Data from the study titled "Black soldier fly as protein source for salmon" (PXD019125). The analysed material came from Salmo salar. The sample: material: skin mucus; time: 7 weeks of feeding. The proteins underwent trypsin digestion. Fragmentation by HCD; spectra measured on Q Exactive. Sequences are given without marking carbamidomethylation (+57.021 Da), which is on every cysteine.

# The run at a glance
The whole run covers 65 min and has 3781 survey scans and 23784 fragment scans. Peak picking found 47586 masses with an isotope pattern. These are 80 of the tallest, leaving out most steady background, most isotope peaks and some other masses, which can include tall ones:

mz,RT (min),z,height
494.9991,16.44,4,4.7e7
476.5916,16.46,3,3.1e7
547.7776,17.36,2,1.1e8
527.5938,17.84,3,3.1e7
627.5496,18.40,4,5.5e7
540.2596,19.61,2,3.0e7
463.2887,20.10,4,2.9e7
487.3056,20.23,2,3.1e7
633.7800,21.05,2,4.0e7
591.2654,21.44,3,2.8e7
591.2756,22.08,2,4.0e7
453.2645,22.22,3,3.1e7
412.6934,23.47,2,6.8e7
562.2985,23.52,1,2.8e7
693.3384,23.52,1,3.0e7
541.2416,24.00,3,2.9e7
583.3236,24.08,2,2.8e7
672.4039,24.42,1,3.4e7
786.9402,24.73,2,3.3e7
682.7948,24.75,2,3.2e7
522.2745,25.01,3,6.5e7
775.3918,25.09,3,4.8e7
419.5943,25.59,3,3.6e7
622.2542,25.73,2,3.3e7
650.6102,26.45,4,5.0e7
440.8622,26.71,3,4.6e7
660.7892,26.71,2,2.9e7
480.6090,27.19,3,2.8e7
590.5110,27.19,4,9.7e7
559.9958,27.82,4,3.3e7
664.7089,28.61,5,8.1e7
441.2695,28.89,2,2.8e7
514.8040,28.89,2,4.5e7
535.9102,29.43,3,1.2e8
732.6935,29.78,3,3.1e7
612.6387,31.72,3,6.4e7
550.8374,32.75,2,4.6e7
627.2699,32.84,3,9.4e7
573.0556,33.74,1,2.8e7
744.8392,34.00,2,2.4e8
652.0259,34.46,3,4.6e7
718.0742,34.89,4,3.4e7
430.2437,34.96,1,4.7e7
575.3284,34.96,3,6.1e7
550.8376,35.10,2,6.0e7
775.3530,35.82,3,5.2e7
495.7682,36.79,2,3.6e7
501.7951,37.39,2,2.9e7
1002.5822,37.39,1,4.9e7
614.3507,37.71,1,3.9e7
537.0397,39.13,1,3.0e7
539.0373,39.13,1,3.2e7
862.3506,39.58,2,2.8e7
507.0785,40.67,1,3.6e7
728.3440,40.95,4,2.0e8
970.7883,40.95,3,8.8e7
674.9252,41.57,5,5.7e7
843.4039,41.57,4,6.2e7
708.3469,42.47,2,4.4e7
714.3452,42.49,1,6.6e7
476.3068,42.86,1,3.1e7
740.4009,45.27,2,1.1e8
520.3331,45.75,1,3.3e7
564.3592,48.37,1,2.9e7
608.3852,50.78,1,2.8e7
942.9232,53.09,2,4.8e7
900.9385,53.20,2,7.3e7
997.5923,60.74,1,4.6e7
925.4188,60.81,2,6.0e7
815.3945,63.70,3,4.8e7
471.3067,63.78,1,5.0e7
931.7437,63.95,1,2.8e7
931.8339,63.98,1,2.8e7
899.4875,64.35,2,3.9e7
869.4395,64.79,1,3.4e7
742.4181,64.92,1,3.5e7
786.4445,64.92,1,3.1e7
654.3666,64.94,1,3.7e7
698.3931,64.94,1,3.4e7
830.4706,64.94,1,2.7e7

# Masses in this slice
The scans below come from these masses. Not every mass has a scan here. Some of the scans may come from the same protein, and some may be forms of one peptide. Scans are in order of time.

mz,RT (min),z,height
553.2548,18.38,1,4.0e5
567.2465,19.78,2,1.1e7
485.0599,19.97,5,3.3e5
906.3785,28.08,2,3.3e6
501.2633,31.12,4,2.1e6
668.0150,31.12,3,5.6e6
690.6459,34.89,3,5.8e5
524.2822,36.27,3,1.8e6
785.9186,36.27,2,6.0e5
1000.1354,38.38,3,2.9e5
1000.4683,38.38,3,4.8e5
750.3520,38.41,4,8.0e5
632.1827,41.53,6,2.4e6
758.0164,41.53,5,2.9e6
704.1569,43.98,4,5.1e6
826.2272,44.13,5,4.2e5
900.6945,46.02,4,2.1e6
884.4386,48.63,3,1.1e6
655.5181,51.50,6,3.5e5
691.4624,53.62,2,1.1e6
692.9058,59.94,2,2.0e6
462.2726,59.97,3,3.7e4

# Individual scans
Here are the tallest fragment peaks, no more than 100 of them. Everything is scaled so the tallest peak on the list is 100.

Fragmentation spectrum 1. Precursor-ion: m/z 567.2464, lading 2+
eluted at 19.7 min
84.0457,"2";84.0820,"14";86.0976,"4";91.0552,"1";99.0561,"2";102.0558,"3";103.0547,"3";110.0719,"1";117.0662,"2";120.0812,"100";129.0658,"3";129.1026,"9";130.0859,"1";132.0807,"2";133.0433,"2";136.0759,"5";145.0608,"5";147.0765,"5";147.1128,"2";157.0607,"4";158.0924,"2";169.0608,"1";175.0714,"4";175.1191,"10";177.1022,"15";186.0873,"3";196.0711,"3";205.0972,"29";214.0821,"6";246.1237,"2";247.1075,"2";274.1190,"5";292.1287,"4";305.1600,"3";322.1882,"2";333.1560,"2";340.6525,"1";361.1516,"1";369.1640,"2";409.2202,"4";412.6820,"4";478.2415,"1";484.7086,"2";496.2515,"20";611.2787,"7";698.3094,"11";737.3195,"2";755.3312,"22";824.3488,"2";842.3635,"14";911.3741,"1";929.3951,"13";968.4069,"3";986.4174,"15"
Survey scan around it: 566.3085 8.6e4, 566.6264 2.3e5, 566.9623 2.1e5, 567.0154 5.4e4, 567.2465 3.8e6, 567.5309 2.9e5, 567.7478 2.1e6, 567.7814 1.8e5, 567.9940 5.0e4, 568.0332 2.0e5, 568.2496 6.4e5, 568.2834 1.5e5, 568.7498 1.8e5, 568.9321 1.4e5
Labelled peaks: int(GS-CO) (117.0662); immonium F (120.0812); int(GS) (145.0608); int(SS-CO) (147.0765); int(SS-H2O) (157.0607); y1-NH3+ (158.0924); int(SS) (175.0714); y1+ (175.1191); a2+ (177.1022); b2+ (205.0972); b3-H2O+ (274.1190); b3+ (292.1287); y2-NH3+ (305.1600); y2+ (322.1882); y6-H2O++ (340.6525); b4-H2O+ (361.1516); y7-H2O++ (369.1640); y3+ (409.2202); y8-H2O++ (412.6820); y4-H2O+ (478.2415); y10-H2O++ (484.7086); y4+ (496.2515); y5+ (611.2787); y6+ (698.3094); y7-H2O+ (737.3195); y7+ (755.3312); y8-H2O+ (824.3488); y8+ (842.3635); y9+ (929.3951); y10-H2O+ (968.4069); y10+ (986.4174)
Candidate sequences:
- FGSSGSDSSFR, 99%
Protein: Serotransferrin-1 (tf1, P80426) (or a close relative)

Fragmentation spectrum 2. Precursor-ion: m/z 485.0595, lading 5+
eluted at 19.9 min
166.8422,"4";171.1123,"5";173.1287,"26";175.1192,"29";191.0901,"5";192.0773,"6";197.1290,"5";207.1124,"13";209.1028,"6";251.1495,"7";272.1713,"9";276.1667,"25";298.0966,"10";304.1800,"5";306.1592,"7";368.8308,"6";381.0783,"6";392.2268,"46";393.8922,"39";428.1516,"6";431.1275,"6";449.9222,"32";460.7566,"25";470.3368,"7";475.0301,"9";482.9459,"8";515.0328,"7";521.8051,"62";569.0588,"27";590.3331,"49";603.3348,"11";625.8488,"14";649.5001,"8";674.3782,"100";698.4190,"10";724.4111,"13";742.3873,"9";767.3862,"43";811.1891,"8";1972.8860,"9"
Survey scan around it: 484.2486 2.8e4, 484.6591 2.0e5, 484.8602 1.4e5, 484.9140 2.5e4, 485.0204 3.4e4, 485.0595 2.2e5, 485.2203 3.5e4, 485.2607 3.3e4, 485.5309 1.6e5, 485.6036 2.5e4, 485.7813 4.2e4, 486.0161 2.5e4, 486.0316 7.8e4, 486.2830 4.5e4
Labelled peaks: int(AV) (171.1123); y1+ (175.1192); int(VP) (197.1290); a2+ (207.1124); int(AH) (209.1028); int(HL) (251.1495); y2+ (276.1667); int(CH) (298.0966); int(PAH) (306.1592); y10+++ (393.8922); y12+++ (449.9222); y13+++ (482.9459); y9++ (521.8051); y10++ (590.3331); y11++ (625.8488); y12++ (674.3782); y6-NH3+ (742.3873)
Candidate sequences:
- FSECHLAKVPAHAVITRPETR as its M+2 isotope, 90%
Protein: Serotransferrin-1 (tf1, P80426) (or a close relative)

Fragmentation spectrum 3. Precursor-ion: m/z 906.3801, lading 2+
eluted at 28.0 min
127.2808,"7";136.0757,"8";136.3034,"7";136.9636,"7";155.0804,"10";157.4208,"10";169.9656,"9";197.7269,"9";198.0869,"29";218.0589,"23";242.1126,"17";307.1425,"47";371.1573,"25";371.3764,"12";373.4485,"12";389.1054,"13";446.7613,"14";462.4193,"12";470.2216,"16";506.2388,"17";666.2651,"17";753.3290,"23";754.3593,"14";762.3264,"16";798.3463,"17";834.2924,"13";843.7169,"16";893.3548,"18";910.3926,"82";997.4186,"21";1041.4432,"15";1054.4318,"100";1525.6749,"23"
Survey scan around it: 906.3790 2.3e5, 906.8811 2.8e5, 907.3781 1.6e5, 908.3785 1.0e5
Labelled peaks: int(PG) (155.0804); b2+ (218.0589); int(PGS) (242.1126); y2+ (307.1425); int(PGSE) (371.1573); int(PGSEV) (470.2216); y4+ (506.2388); y5+ (666.2651); y14-H2O++ (753.3290); y14++ (762.3264); y7-NH3+ (893.3548); y7+ (910.3926); y8+ (997.4186); y9+ (1054.4318)
Candidate sequences:
- GCAPGSEVGSPFCAQCK, 99%
Protein: Serotransferrin-1 (tf1, P80426) (or a close relative)

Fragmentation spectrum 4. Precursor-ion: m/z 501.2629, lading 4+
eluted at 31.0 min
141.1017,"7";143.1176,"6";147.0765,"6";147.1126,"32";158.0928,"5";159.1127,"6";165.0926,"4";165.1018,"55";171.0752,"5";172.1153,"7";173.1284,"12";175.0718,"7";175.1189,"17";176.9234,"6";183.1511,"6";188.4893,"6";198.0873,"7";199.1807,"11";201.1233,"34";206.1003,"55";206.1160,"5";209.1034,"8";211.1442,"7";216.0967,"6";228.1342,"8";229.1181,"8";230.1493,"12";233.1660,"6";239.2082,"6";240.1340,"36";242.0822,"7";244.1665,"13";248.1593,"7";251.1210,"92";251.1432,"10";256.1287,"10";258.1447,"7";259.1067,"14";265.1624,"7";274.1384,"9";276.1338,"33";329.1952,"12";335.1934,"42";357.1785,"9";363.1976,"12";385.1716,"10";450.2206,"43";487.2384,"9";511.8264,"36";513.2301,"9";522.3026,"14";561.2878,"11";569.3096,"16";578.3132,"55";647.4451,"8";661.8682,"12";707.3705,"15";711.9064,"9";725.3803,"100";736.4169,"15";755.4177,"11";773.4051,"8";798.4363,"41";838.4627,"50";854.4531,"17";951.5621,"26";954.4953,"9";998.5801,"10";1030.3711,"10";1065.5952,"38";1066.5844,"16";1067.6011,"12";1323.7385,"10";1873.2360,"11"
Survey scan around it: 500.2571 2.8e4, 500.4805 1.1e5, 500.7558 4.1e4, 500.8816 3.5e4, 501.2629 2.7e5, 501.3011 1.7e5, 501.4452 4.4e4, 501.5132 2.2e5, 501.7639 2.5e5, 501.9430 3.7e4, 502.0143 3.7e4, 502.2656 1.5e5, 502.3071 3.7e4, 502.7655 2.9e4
Labelled peaks: int(SS-CO) (147.0765); y1+ (147.1126); int(SS) (175.0718); int(QS-H2O) (198.0873); int(VE-CO) (201.1233); int(QS) (216.0967); int(NL) (228.1342); int(VE) (229.1181); y2-H2O+ (230.1493); int(EK-H2O) (240.1340); y2+ (248.1593); a2+ (251.1210); int(SSV-H2O) (256.1287); int(EK) (258.1447); int(SSV) (274.1384); int(FQ) (276.1338); y3+ (335.1934); y6++ (363.1976); y4+ (450.2206); y5-NH3+ (561.2878); y5+ (578.3132); y11++ (661.8682); y6-H2O+ (707.3705); y6+ (725.3803); y14++ (798.4363); y7+ (838.4627); y8+ (951.5621); y9+ (1065.5952)
Candidate sequences:
- MFQSSVEKNLLFKDSTK, 99%
Protein: Serotransferrin-1 (tf1, P80426) (or a close relative)

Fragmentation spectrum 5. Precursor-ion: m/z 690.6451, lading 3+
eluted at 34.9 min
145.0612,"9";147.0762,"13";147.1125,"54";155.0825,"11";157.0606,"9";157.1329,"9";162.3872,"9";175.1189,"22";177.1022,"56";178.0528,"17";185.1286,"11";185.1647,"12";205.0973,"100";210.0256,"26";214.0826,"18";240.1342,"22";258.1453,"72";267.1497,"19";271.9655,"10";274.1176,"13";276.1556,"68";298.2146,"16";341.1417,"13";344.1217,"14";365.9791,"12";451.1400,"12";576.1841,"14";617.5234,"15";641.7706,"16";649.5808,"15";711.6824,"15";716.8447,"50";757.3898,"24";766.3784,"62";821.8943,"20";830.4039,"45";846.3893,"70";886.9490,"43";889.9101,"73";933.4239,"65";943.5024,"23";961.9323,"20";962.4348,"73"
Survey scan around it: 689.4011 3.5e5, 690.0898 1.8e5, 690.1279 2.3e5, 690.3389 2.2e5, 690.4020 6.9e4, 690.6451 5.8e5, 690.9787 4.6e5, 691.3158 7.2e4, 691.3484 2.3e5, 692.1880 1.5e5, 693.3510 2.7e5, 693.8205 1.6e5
Labelled peaks: int(GS) (145.0612); y1+ (147.1125); a2+ (177.1022); b2+ (205.0973); y2-H2O+ (258.1453); b3-H2O+ (274.1176); y2+ (276.1556); y12++ (716.8447); y15++ (846.3893); y16++ (889.9101); y17++ (933.4239); y18++ (961.9323)
Candidate sequences:
- FGSSGSDSSFRMFQSSVEK, 90%
Protein: Serotransferrin-1 (tf1, P80426) (or a close relative)

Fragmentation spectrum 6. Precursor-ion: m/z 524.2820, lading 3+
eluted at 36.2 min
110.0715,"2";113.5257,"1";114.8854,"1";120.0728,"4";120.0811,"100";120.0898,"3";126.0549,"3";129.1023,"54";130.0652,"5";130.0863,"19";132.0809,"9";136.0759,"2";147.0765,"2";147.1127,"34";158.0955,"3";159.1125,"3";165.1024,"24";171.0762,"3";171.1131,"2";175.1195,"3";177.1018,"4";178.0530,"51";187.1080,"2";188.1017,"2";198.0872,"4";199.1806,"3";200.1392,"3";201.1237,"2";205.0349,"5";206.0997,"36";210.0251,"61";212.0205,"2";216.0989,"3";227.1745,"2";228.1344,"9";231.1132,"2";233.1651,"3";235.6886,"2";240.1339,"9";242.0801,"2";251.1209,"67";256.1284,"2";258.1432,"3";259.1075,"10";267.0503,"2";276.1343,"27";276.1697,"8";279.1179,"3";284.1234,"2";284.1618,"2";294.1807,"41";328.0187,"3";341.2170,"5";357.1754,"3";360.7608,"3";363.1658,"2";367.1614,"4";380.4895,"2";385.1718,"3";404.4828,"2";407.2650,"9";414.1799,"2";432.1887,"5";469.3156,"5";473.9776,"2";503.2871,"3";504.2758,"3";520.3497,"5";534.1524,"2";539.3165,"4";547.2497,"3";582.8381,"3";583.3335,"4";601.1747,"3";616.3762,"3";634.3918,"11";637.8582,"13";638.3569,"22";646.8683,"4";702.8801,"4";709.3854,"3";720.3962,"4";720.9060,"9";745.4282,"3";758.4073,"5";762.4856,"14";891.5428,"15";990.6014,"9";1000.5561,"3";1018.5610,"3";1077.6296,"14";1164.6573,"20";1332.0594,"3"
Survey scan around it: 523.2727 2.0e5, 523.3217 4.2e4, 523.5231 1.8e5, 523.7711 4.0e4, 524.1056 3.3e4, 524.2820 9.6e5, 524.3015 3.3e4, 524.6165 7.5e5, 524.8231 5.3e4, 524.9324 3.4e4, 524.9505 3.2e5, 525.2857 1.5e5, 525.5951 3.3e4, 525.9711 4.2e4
Relative to scan 4, this peptide measures about 431.20 Da lighter. Recurring here: that scan's y1+. Shifted by that mass, divided by the ion's charge: that scan's y6+ to 294.1807 (y2+ here), y7+ to 407.2650 (y3+ here), y9+ to 634.3918 (y5+ here), y14++ to 582.8381 (y10++ here).
Labelled peaks: immonium F (120.0811); y1-H2O+ (129.1023); y1-NH3+ (130.0863); y1+ (147.1127); int(SV-CO) (159.1125); int(SV) (187.1080); int(QS-CO) (188.1017); int(QS-H2O) (198.0872); int(LL-CO) (199.1806); int(NL-CO) (200.1392); int(QS) (216.0989); int(LL) (227.1745); int(NL) (228.1344); int(EK-H2O) (240.1339); a2+ (251.1209); int(EK) (258.1432); int(FQ) (276.1343); y2-H2O+ (276.1697); b2+ (279.1179); y2+ (294.1807); int(NLL) (341.2170); int(FQS) (363.1658); y3+ (407.2650); int(KNLL) (469.3156); y4+ (520.3497); y9++ (539.3165); y10++ (582.8381); y5+ (634.3918); y11-H2O++ (637.8582); y11-NH3++ (638.3569); y11++ (646.8683); y12++ (720.3962); y6+ (762.4856); y8+ (990.6014); y9+ (1077.6296); y10+ (1164.6573)
Candidate sequences:
- MFQSSVEKNLLFK, 99%
Protein: Serotransferrin-1 (tf1, P80426) (or a close relative)

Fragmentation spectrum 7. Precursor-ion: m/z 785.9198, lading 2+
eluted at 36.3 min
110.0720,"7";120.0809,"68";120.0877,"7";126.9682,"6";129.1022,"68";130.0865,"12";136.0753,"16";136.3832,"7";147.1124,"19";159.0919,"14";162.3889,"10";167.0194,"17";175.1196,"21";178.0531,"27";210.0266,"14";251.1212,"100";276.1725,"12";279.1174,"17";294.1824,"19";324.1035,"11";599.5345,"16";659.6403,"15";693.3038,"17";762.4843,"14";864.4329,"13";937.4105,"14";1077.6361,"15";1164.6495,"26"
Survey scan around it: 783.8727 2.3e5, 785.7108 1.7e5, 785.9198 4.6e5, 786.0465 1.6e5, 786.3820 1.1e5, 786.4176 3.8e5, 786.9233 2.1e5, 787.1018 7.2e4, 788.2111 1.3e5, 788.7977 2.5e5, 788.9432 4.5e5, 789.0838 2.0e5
The same neutral mass as scan 6, at another charge and at about the same time. Recurring here: that scan's b2+, y1+, y2+, y6+, y9+ and y10+.
Labelled peaks: immonium F (120.0809); y1-H2O+ (129.1022); y1-NH3+ (130.0865); y1+ (147.1124); a2+ (251.1212); y2-H2O+ (276.1725); b2+ (279.1174); y2+ (294.1824); y6+ (762.4843); y9+ (1077.6361); y10+ (1164.6495)
Candidate sequences:
- MFQSSVEKNLLFK, 99%
Protein: Serotransferrin-1 (tf1, P80426) (or a close relative)

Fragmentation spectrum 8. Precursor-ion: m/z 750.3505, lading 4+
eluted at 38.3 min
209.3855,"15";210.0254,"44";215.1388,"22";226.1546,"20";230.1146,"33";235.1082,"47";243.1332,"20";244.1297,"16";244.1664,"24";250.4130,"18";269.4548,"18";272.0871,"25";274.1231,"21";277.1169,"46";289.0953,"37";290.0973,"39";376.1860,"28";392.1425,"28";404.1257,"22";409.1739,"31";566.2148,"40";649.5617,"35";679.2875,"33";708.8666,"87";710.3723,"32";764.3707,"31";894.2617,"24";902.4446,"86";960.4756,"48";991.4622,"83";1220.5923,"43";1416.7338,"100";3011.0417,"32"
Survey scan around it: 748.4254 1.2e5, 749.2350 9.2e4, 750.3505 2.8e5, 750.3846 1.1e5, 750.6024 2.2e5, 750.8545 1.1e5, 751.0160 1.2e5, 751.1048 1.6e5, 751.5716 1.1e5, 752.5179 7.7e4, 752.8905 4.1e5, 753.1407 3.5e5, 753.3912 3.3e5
Labelled peaks: int(EL-CO) (215.1388); int(TQ) (230.1146); int(FS) (235.1082); int(EL) (243.1332); b3-H2O+ (272.0871); int(LC) (274.1231); int(FE) (277.1169); int(CQ) (289.0953); b3+ (290.0973); int(DFE) (392.1425); b5+ (566.2148); b6+ (679.2875); y12++ (708.8666); y13-NH3++ (764.3707); y16++ (902.4446); y8+ (991.4622); y10+ (1220.5923); y12+ (1416.7338)
Candidate sequences:
- SSDFELLCQDGTTQPVTKFSECHLAK, 90%
Protein: Serotransferrin-1 (tf1, P80426) (or a close relative)

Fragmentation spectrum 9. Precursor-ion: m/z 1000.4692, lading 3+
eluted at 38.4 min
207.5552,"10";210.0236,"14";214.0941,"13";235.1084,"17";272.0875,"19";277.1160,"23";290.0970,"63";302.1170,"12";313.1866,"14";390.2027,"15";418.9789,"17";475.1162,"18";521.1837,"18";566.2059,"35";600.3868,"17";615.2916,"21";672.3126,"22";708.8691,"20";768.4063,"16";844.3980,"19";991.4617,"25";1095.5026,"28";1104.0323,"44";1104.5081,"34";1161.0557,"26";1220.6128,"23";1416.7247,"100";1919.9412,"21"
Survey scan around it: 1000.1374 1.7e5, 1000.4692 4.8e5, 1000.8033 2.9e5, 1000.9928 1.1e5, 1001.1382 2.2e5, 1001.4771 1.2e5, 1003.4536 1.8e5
Labelled peaks: int(FS) (235.1084); b3-H2O+ (272.0875); int(FE) (277.1160); b3+ (290.0970); int(FEL) (390.2027); b5+ (566.2059); y12++ (708.8691); y7+ (844.3980); y8+ (991.4617); y19-NH3++ (1095.5026); y10+ (1220.6128); y12+ (1416.7247)
Candidate sequences:
- SSDFELLCQDGTTQPVTKFSECHLAK as its M+1 isotope, 55%
- SSDFELLCQDGTTQ(+0.98)PVTKFSECHLAK, 20%
- SSDFELLCQ(+0.98)DGTTQPVTKFSECHLAK, 15%
A deamidated peptide is hard to tell from a heavier isotope of the unmodified one.
Protein: Serotransferrin-1 (tf1, P80426) (or a close relative)

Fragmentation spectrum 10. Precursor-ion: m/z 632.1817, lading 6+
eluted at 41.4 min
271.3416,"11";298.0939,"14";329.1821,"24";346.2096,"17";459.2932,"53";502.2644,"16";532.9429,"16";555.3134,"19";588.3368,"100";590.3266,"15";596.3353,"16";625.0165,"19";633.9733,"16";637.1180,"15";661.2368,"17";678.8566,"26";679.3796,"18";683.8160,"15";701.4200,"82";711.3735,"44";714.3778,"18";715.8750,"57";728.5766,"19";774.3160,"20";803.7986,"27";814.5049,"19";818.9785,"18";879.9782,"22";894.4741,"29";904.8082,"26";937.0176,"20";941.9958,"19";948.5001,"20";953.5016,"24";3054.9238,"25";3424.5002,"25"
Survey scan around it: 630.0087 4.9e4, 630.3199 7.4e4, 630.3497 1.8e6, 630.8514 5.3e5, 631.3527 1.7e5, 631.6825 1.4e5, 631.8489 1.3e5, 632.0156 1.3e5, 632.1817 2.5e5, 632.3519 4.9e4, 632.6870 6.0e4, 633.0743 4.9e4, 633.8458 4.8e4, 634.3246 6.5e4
Labelled peaks: y3-NH3+ (329.1821); y3+ (346.2096); y4+ (459.2932); y5+ (588.3368); b5+ (661.2368); y6+ (701.4200); y7+ (814.5049); b26+++ (953.5016)
Candidate sequences:
- FSECHLAKVPAHAVITRPETRGDVVSILLELQAK as its M+3 isotope, 60%
- other, 40%
Protein: Serotransferrin-1 (tf1, P80426) (or a close relative), if the peptide is right

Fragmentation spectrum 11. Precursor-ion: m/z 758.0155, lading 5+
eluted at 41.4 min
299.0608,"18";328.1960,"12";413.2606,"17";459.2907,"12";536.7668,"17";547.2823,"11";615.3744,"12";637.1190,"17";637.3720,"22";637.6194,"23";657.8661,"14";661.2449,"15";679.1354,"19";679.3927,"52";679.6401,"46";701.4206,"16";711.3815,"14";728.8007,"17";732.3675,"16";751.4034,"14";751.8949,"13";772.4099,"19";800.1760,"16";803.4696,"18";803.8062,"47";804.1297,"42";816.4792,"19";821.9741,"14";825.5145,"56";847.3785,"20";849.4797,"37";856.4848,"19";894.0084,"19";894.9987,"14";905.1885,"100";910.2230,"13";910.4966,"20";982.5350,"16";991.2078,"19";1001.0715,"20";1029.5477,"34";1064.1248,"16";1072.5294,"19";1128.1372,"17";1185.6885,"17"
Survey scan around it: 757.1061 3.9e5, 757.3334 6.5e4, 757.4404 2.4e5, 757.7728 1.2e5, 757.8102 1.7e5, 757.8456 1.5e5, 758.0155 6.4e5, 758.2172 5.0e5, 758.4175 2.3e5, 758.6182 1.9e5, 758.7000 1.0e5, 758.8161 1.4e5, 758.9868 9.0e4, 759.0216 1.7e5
Labelled peaks: y4+ (459.2907); b9++ (536.7668); b5+ (661.2449); y6+ (701.4206); y22+++ (803.4696); y22+++ 13C (803.8062); y25+++ (905.1885); b9+ (1072.5294)
Candidate sequences:
- FSECHLAKVPAHAVITRPETRGDVVSILLELQAK as its M+1 isotope, 60%
- other, 40%
Protein: Serotransferrin-1 (tf1, P80426) (or a close relative), if the peptide is right

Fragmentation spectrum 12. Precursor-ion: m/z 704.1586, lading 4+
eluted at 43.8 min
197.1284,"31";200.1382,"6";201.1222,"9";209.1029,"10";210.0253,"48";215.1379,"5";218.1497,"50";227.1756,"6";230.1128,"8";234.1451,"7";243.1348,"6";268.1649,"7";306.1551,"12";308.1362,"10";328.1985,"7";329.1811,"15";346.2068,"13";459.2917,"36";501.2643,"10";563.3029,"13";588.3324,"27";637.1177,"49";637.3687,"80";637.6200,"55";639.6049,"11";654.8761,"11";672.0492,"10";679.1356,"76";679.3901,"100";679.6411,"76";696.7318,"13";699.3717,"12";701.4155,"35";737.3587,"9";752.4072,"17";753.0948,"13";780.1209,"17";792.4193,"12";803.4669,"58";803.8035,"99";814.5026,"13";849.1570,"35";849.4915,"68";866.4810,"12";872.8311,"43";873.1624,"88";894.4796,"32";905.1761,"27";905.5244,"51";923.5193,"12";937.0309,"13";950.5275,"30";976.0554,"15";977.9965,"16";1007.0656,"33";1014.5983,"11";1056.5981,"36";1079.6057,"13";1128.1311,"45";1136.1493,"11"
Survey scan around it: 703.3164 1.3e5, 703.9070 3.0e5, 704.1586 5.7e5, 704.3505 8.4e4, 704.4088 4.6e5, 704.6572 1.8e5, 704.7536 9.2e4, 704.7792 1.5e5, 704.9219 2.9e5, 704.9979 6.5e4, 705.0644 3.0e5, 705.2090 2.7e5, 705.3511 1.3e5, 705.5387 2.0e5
Labelled peaks: b2+ (197.1284); y2-H2O+ (200.1382); y2-NH3+ (201.1222); y2+ (218.1497); b3+ (268.1649); int(PAH) (306.1551); y3-H2O+ (328.1985); y3-NH3+ (329.1811); y3+ (346.2068); y4+ (459.2917); y5+ (588.3324); y23++++ (637.1177); y23++++ 13C (637.3687); y23++++ 13C2 (637.6200); y24++++ (654.8761); y25++++ (679.1356); y25++++ 13C (679.3901); y25++++ 13C2 (679.6411); y6+ (701.4155); b15-NH3++ (792.4193); y22+++ (803.4669); y22+++ 13C (803.8035); y7+ (814.5026); y23+++ (849.1570); y23+++ 13C (849.4915); y24+++ (872.8311); y24+++ 13C (873.1624); y25+++ (905.1761); b20++ (1056.5981)
Candidate sequences:
- VPAHAVITRPETRGDVVSILLELQAK as its M+1 isotope, 90%
Protein: Serotransferrin-1 (tf1, P80426) (or a close relative)

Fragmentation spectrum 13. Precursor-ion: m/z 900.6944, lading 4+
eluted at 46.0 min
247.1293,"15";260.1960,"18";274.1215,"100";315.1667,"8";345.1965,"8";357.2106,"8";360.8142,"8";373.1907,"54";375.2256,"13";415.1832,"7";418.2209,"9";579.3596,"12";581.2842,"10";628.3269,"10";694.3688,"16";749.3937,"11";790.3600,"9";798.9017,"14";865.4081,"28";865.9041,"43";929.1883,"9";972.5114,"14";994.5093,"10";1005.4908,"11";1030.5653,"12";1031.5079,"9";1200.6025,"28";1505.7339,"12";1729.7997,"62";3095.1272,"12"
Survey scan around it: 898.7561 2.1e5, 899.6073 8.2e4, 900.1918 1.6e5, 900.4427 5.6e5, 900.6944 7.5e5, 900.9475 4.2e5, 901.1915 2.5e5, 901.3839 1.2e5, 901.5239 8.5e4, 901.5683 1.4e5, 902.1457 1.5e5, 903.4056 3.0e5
Labelled peaks: y2+ (260.1960); b2+ (274.1215); int(AKD) (315.1667); a3+ (345.1965); y3-H2O+ (357.2106); b3+ (373.1907); y3+ (375.2256); int(VEDA) (415.1832); y16++ (865.4081); y16++ 13C (865.9041); y8+ (972.5114); y28+++ (994.5093); y11+ (1200.6025); y16+ (1729.7997)
Candidate sequences:
- CLVEDAGDVAFIKHTIVPESTDGNGPDWAKDLK as its M+2 isotope, 90%
Protein: Serotransferrin-1 (tf1, P80426) (or a close relative)

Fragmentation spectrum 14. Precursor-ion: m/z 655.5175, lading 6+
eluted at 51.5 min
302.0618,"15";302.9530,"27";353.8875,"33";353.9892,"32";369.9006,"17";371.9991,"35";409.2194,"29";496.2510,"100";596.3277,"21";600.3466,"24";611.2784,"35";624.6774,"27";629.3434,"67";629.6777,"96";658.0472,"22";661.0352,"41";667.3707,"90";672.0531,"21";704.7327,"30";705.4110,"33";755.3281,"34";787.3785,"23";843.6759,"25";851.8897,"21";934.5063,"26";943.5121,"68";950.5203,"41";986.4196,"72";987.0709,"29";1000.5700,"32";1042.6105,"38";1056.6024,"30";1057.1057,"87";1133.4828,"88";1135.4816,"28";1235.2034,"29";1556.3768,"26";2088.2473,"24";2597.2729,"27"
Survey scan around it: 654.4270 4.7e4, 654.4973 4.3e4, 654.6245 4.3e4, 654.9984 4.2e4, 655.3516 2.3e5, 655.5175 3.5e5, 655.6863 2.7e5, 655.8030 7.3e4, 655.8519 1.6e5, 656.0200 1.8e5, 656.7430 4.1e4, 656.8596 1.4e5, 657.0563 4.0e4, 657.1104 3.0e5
Labelled peaks: y3+ (409.2194); y4+ (496.2510); y5+ (611.2784); b18+++ (629.3434); b18+++ 13C (629.6777); b20+++ (704.7327); y7+ (755.3281); y15++ (787.3785); y16++ (851.8897); b18-H2O++ (934.5063); b18++ (943.5121); y10+ (986.4196); b10+ (1042.6105); b20++ (1056.6024); b20++ 13C (1057.1057); y11+ (1133.4828)
Candidate sequences:
- VPAHAVITRPETRGDVVSILLELQAKFGSSGSDSSFR as its M+1 isotope, 90%
Protein: Serotransferrin-1 (tf1, P80426) (or a close relative)

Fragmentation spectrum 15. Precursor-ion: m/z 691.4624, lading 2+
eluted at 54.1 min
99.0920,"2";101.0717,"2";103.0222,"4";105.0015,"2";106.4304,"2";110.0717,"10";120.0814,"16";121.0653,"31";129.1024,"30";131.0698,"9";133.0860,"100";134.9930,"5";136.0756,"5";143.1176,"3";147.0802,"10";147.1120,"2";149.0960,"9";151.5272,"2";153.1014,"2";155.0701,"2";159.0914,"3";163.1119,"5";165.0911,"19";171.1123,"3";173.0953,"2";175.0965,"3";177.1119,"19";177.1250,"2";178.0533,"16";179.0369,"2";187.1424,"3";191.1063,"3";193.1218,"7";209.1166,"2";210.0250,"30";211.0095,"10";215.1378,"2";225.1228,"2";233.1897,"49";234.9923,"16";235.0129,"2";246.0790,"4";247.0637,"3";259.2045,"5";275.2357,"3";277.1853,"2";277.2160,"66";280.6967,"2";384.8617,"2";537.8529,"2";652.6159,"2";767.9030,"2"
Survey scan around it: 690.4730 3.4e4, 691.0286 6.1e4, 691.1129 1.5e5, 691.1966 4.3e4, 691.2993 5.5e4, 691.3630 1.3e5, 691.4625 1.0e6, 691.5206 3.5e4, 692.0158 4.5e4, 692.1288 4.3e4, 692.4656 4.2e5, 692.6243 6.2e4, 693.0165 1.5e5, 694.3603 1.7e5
Labelled peaks: -
Candidate sequences: no peptide assigned

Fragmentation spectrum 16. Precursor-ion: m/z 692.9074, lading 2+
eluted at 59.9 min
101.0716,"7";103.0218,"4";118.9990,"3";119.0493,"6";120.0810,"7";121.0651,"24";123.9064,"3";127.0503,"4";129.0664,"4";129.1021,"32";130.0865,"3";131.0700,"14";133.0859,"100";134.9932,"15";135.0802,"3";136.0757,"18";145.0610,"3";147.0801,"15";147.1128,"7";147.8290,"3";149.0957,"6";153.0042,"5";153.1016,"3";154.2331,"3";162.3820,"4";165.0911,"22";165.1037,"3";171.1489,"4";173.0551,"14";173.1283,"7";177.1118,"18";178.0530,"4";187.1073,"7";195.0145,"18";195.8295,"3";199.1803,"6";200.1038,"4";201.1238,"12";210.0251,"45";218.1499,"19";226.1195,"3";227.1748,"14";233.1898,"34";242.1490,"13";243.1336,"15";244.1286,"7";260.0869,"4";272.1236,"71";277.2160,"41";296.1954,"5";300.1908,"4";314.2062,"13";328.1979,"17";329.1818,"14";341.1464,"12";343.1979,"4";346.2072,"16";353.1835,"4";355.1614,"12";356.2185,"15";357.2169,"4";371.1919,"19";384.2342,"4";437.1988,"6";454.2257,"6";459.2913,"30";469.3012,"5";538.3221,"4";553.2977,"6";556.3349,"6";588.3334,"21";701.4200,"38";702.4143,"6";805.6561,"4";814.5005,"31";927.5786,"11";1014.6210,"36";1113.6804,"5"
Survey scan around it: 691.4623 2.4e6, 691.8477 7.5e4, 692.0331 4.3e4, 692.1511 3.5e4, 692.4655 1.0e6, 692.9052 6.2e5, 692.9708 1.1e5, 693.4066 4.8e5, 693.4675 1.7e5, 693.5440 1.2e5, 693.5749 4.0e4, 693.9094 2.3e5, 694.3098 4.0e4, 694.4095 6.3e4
Labelled peaks: immonium Q (101.0716); y1-H2O+ (129.1021); y1-NH3+ (130.0865); a2+ (145.0610); y1+ (147.1128); b2+ (173.0551); y2-NH3+ (201.1238); y2+ (218.1499); a3+ (244.1286); b3+ (272.1236); int(SIL-H2O) (296.1954); int(VSI) (300.1908); int(SIL) (314.2062); y3-H2O+ (328.1979); y3-NH3+ (329.1818); a4+ (343.1979); y3+ (346.2072); b4-H2O+ (353.1835); int(LLE) (356.2185); b4+ (371.1919); y4+ (459.2913); int(ILLE) (469.3012); b6-H2O+ (553.2977); y5+ (588.3334); y6+ (701.4200); y7+ (814.5005); y8+ (927.5786); y9+ (1014.6210); y10+ (1113.6804)
Candidate sequences:
- GDVVSILLELQAK, 99%
Protein: Serotransferrin-1 (tf1, P80426) (or a close relative)

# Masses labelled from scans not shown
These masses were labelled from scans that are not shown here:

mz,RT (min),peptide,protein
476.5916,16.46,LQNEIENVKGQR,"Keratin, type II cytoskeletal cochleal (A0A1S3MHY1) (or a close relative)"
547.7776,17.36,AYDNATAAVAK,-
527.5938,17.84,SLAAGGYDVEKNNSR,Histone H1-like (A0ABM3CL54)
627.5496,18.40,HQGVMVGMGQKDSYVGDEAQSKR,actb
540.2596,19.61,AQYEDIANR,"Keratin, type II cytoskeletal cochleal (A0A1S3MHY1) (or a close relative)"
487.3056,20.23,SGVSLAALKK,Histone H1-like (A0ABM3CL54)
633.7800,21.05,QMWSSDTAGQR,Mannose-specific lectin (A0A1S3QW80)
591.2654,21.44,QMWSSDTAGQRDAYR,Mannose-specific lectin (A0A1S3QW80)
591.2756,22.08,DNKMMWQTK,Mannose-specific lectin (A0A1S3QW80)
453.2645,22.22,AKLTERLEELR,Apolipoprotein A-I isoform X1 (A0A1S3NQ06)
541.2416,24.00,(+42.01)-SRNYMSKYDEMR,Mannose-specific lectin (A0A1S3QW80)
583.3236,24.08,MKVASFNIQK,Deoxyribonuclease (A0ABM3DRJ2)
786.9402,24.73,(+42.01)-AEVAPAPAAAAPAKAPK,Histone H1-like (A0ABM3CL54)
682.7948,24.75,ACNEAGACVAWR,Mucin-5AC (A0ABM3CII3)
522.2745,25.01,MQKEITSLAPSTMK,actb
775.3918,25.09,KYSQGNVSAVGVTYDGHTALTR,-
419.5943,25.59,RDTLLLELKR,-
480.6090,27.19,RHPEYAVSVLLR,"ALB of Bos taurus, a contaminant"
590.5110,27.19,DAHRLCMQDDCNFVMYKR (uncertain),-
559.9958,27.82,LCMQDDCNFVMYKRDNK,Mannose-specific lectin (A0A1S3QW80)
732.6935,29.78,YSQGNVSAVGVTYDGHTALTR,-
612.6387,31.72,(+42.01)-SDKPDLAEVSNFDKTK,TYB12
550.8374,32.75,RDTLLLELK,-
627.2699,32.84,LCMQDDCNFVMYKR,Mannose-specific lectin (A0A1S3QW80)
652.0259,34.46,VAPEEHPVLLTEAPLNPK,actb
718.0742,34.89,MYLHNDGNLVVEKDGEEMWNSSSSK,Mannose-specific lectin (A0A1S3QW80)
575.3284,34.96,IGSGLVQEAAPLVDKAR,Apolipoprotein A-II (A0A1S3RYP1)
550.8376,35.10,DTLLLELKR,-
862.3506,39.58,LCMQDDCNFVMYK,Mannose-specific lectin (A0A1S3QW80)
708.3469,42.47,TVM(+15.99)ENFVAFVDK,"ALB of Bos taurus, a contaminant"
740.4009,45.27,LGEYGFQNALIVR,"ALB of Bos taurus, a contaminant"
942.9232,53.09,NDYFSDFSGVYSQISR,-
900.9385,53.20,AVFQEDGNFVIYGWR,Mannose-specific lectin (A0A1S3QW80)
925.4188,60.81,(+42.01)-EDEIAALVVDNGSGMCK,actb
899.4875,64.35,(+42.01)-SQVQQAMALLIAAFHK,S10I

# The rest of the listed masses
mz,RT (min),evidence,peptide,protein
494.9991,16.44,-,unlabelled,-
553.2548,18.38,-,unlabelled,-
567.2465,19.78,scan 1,FGSSGSDSSFR,tf1 (or a close relative)
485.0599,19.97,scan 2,FSECHLAKVPAHAVITRPETR as its M+2 isotope,tf1 (or a close relative)
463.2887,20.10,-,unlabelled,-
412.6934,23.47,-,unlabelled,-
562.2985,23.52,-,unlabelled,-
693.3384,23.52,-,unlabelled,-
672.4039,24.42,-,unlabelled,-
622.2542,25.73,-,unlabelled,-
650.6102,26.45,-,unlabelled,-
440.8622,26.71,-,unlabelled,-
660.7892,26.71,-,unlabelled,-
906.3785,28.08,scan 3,GCAPGSEVGSPFCAQCK,tf1 (or a close relative)
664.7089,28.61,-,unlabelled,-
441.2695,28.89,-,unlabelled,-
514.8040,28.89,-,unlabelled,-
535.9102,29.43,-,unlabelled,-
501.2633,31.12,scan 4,MFQSSVEKNLLFKDSTK,tf1 (or a close relative)
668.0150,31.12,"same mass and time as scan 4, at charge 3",MFQSSVEKNLLFKDSTK,tf1 (or a close relative)
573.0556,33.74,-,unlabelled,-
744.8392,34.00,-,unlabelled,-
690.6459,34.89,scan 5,FGSSGSDSSFRMFQSSVEK,tf1 (or a close relative)
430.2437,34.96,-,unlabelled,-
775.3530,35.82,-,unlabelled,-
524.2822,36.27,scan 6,MFQSSVEKNLLFK,tf1 (or a close relative)
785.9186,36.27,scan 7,MFQSSVEKNLLFK,tf1 (or a close relative)
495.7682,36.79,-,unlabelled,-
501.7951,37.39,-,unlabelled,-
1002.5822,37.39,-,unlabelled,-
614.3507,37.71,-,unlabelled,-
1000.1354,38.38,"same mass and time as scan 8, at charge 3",SSDFELLCQDGTTQPVTKFSECHLAK,tf1 (or a close relative)
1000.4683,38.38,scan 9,SSDFELLCQDGTTQPVTKFSECHLAK as its M+1 isotope (uncertain),tf1 (or a close relative)
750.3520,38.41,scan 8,SSDFELLCQDGTTQPVTKFSECHLAK,tf1 (or a close relative)
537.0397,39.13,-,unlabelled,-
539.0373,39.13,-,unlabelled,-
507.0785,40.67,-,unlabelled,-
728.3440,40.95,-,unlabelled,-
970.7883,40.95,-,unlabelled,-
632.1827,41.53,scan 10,FSECHLAKVPAHAVITRPETRGDVVSILLELQAK as its M+3 isotope (uncertain),"tf1 (or a close relative), if the peptide is right"
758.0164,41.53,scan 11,FSECHLAKVPAHAVITRPETRGDVVSILLELQAK as its M+1 isotope (uncertain),"tf1 (or a close relative), if the peptide is right"
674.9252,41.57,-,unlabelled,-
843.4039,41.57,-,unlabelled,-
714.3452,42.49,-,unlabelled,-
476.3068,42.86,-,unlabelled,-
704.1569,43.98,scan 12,VPAHAVITRPETRGDVVSILLELQAK as its M+1 isotope,tf1 (or a close relative)
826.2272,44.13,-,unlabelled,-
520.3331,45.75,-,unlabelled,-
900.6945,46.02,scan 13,CLVEDAGDVAFIKHTIVPESTDGNGPDWAKDLK as its M+2 isotope,tf1 (or a close relative)
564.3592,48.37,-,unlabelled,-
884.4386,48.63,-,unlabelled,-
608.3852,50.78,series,"likely an ethoxylated polymer, in a series with steps of C2H4O",-
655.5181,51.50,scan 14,VPAHAVITRPETRGDVVSILLELQAKFGSSGSDSSFR as its M+1 isotope,tf1 (or a close relative)
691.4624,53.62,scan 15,unlabelled,-
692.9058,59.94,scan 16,GDVVSILLELQAK,tf1 (or a close relative)
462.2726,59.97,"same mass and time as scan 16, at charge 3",GDVVSILLELQAK,tf1 (or a close relative)
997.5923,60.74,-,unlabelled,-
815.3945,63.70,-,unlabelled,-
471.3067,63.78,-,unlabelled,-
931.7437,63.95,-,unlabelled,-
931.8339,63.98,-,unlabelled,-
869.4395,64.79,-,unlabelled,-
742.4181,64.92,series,"likely an ethoxylated polymer, in a series with steps of C2H4O",-
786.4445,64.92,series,"likely an ethoxylated polymer, in a series with steps of C2H4O",-
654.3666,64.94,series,"likely an ethoxylated polymer, in a series with steps of C2H4O",-
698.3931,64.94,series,"likely an ethoxylated polymer, in a series with steps of C2H4O",-
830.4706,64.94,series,"likely an ethoxylated polymer, in a series with steps of C2H4O",-

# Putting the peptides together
- Scans 1, 2, 3, 4, 5, 6, 7, 8, 9, 12, 13, 14 and 16: 11 peptides of Serotransferrin-1 (tf1, P80426). These scans cover residues 484-500 and 529-641 of its 690 residues. Each could also come from a close relative. Scans 10 and 11 may belong here too.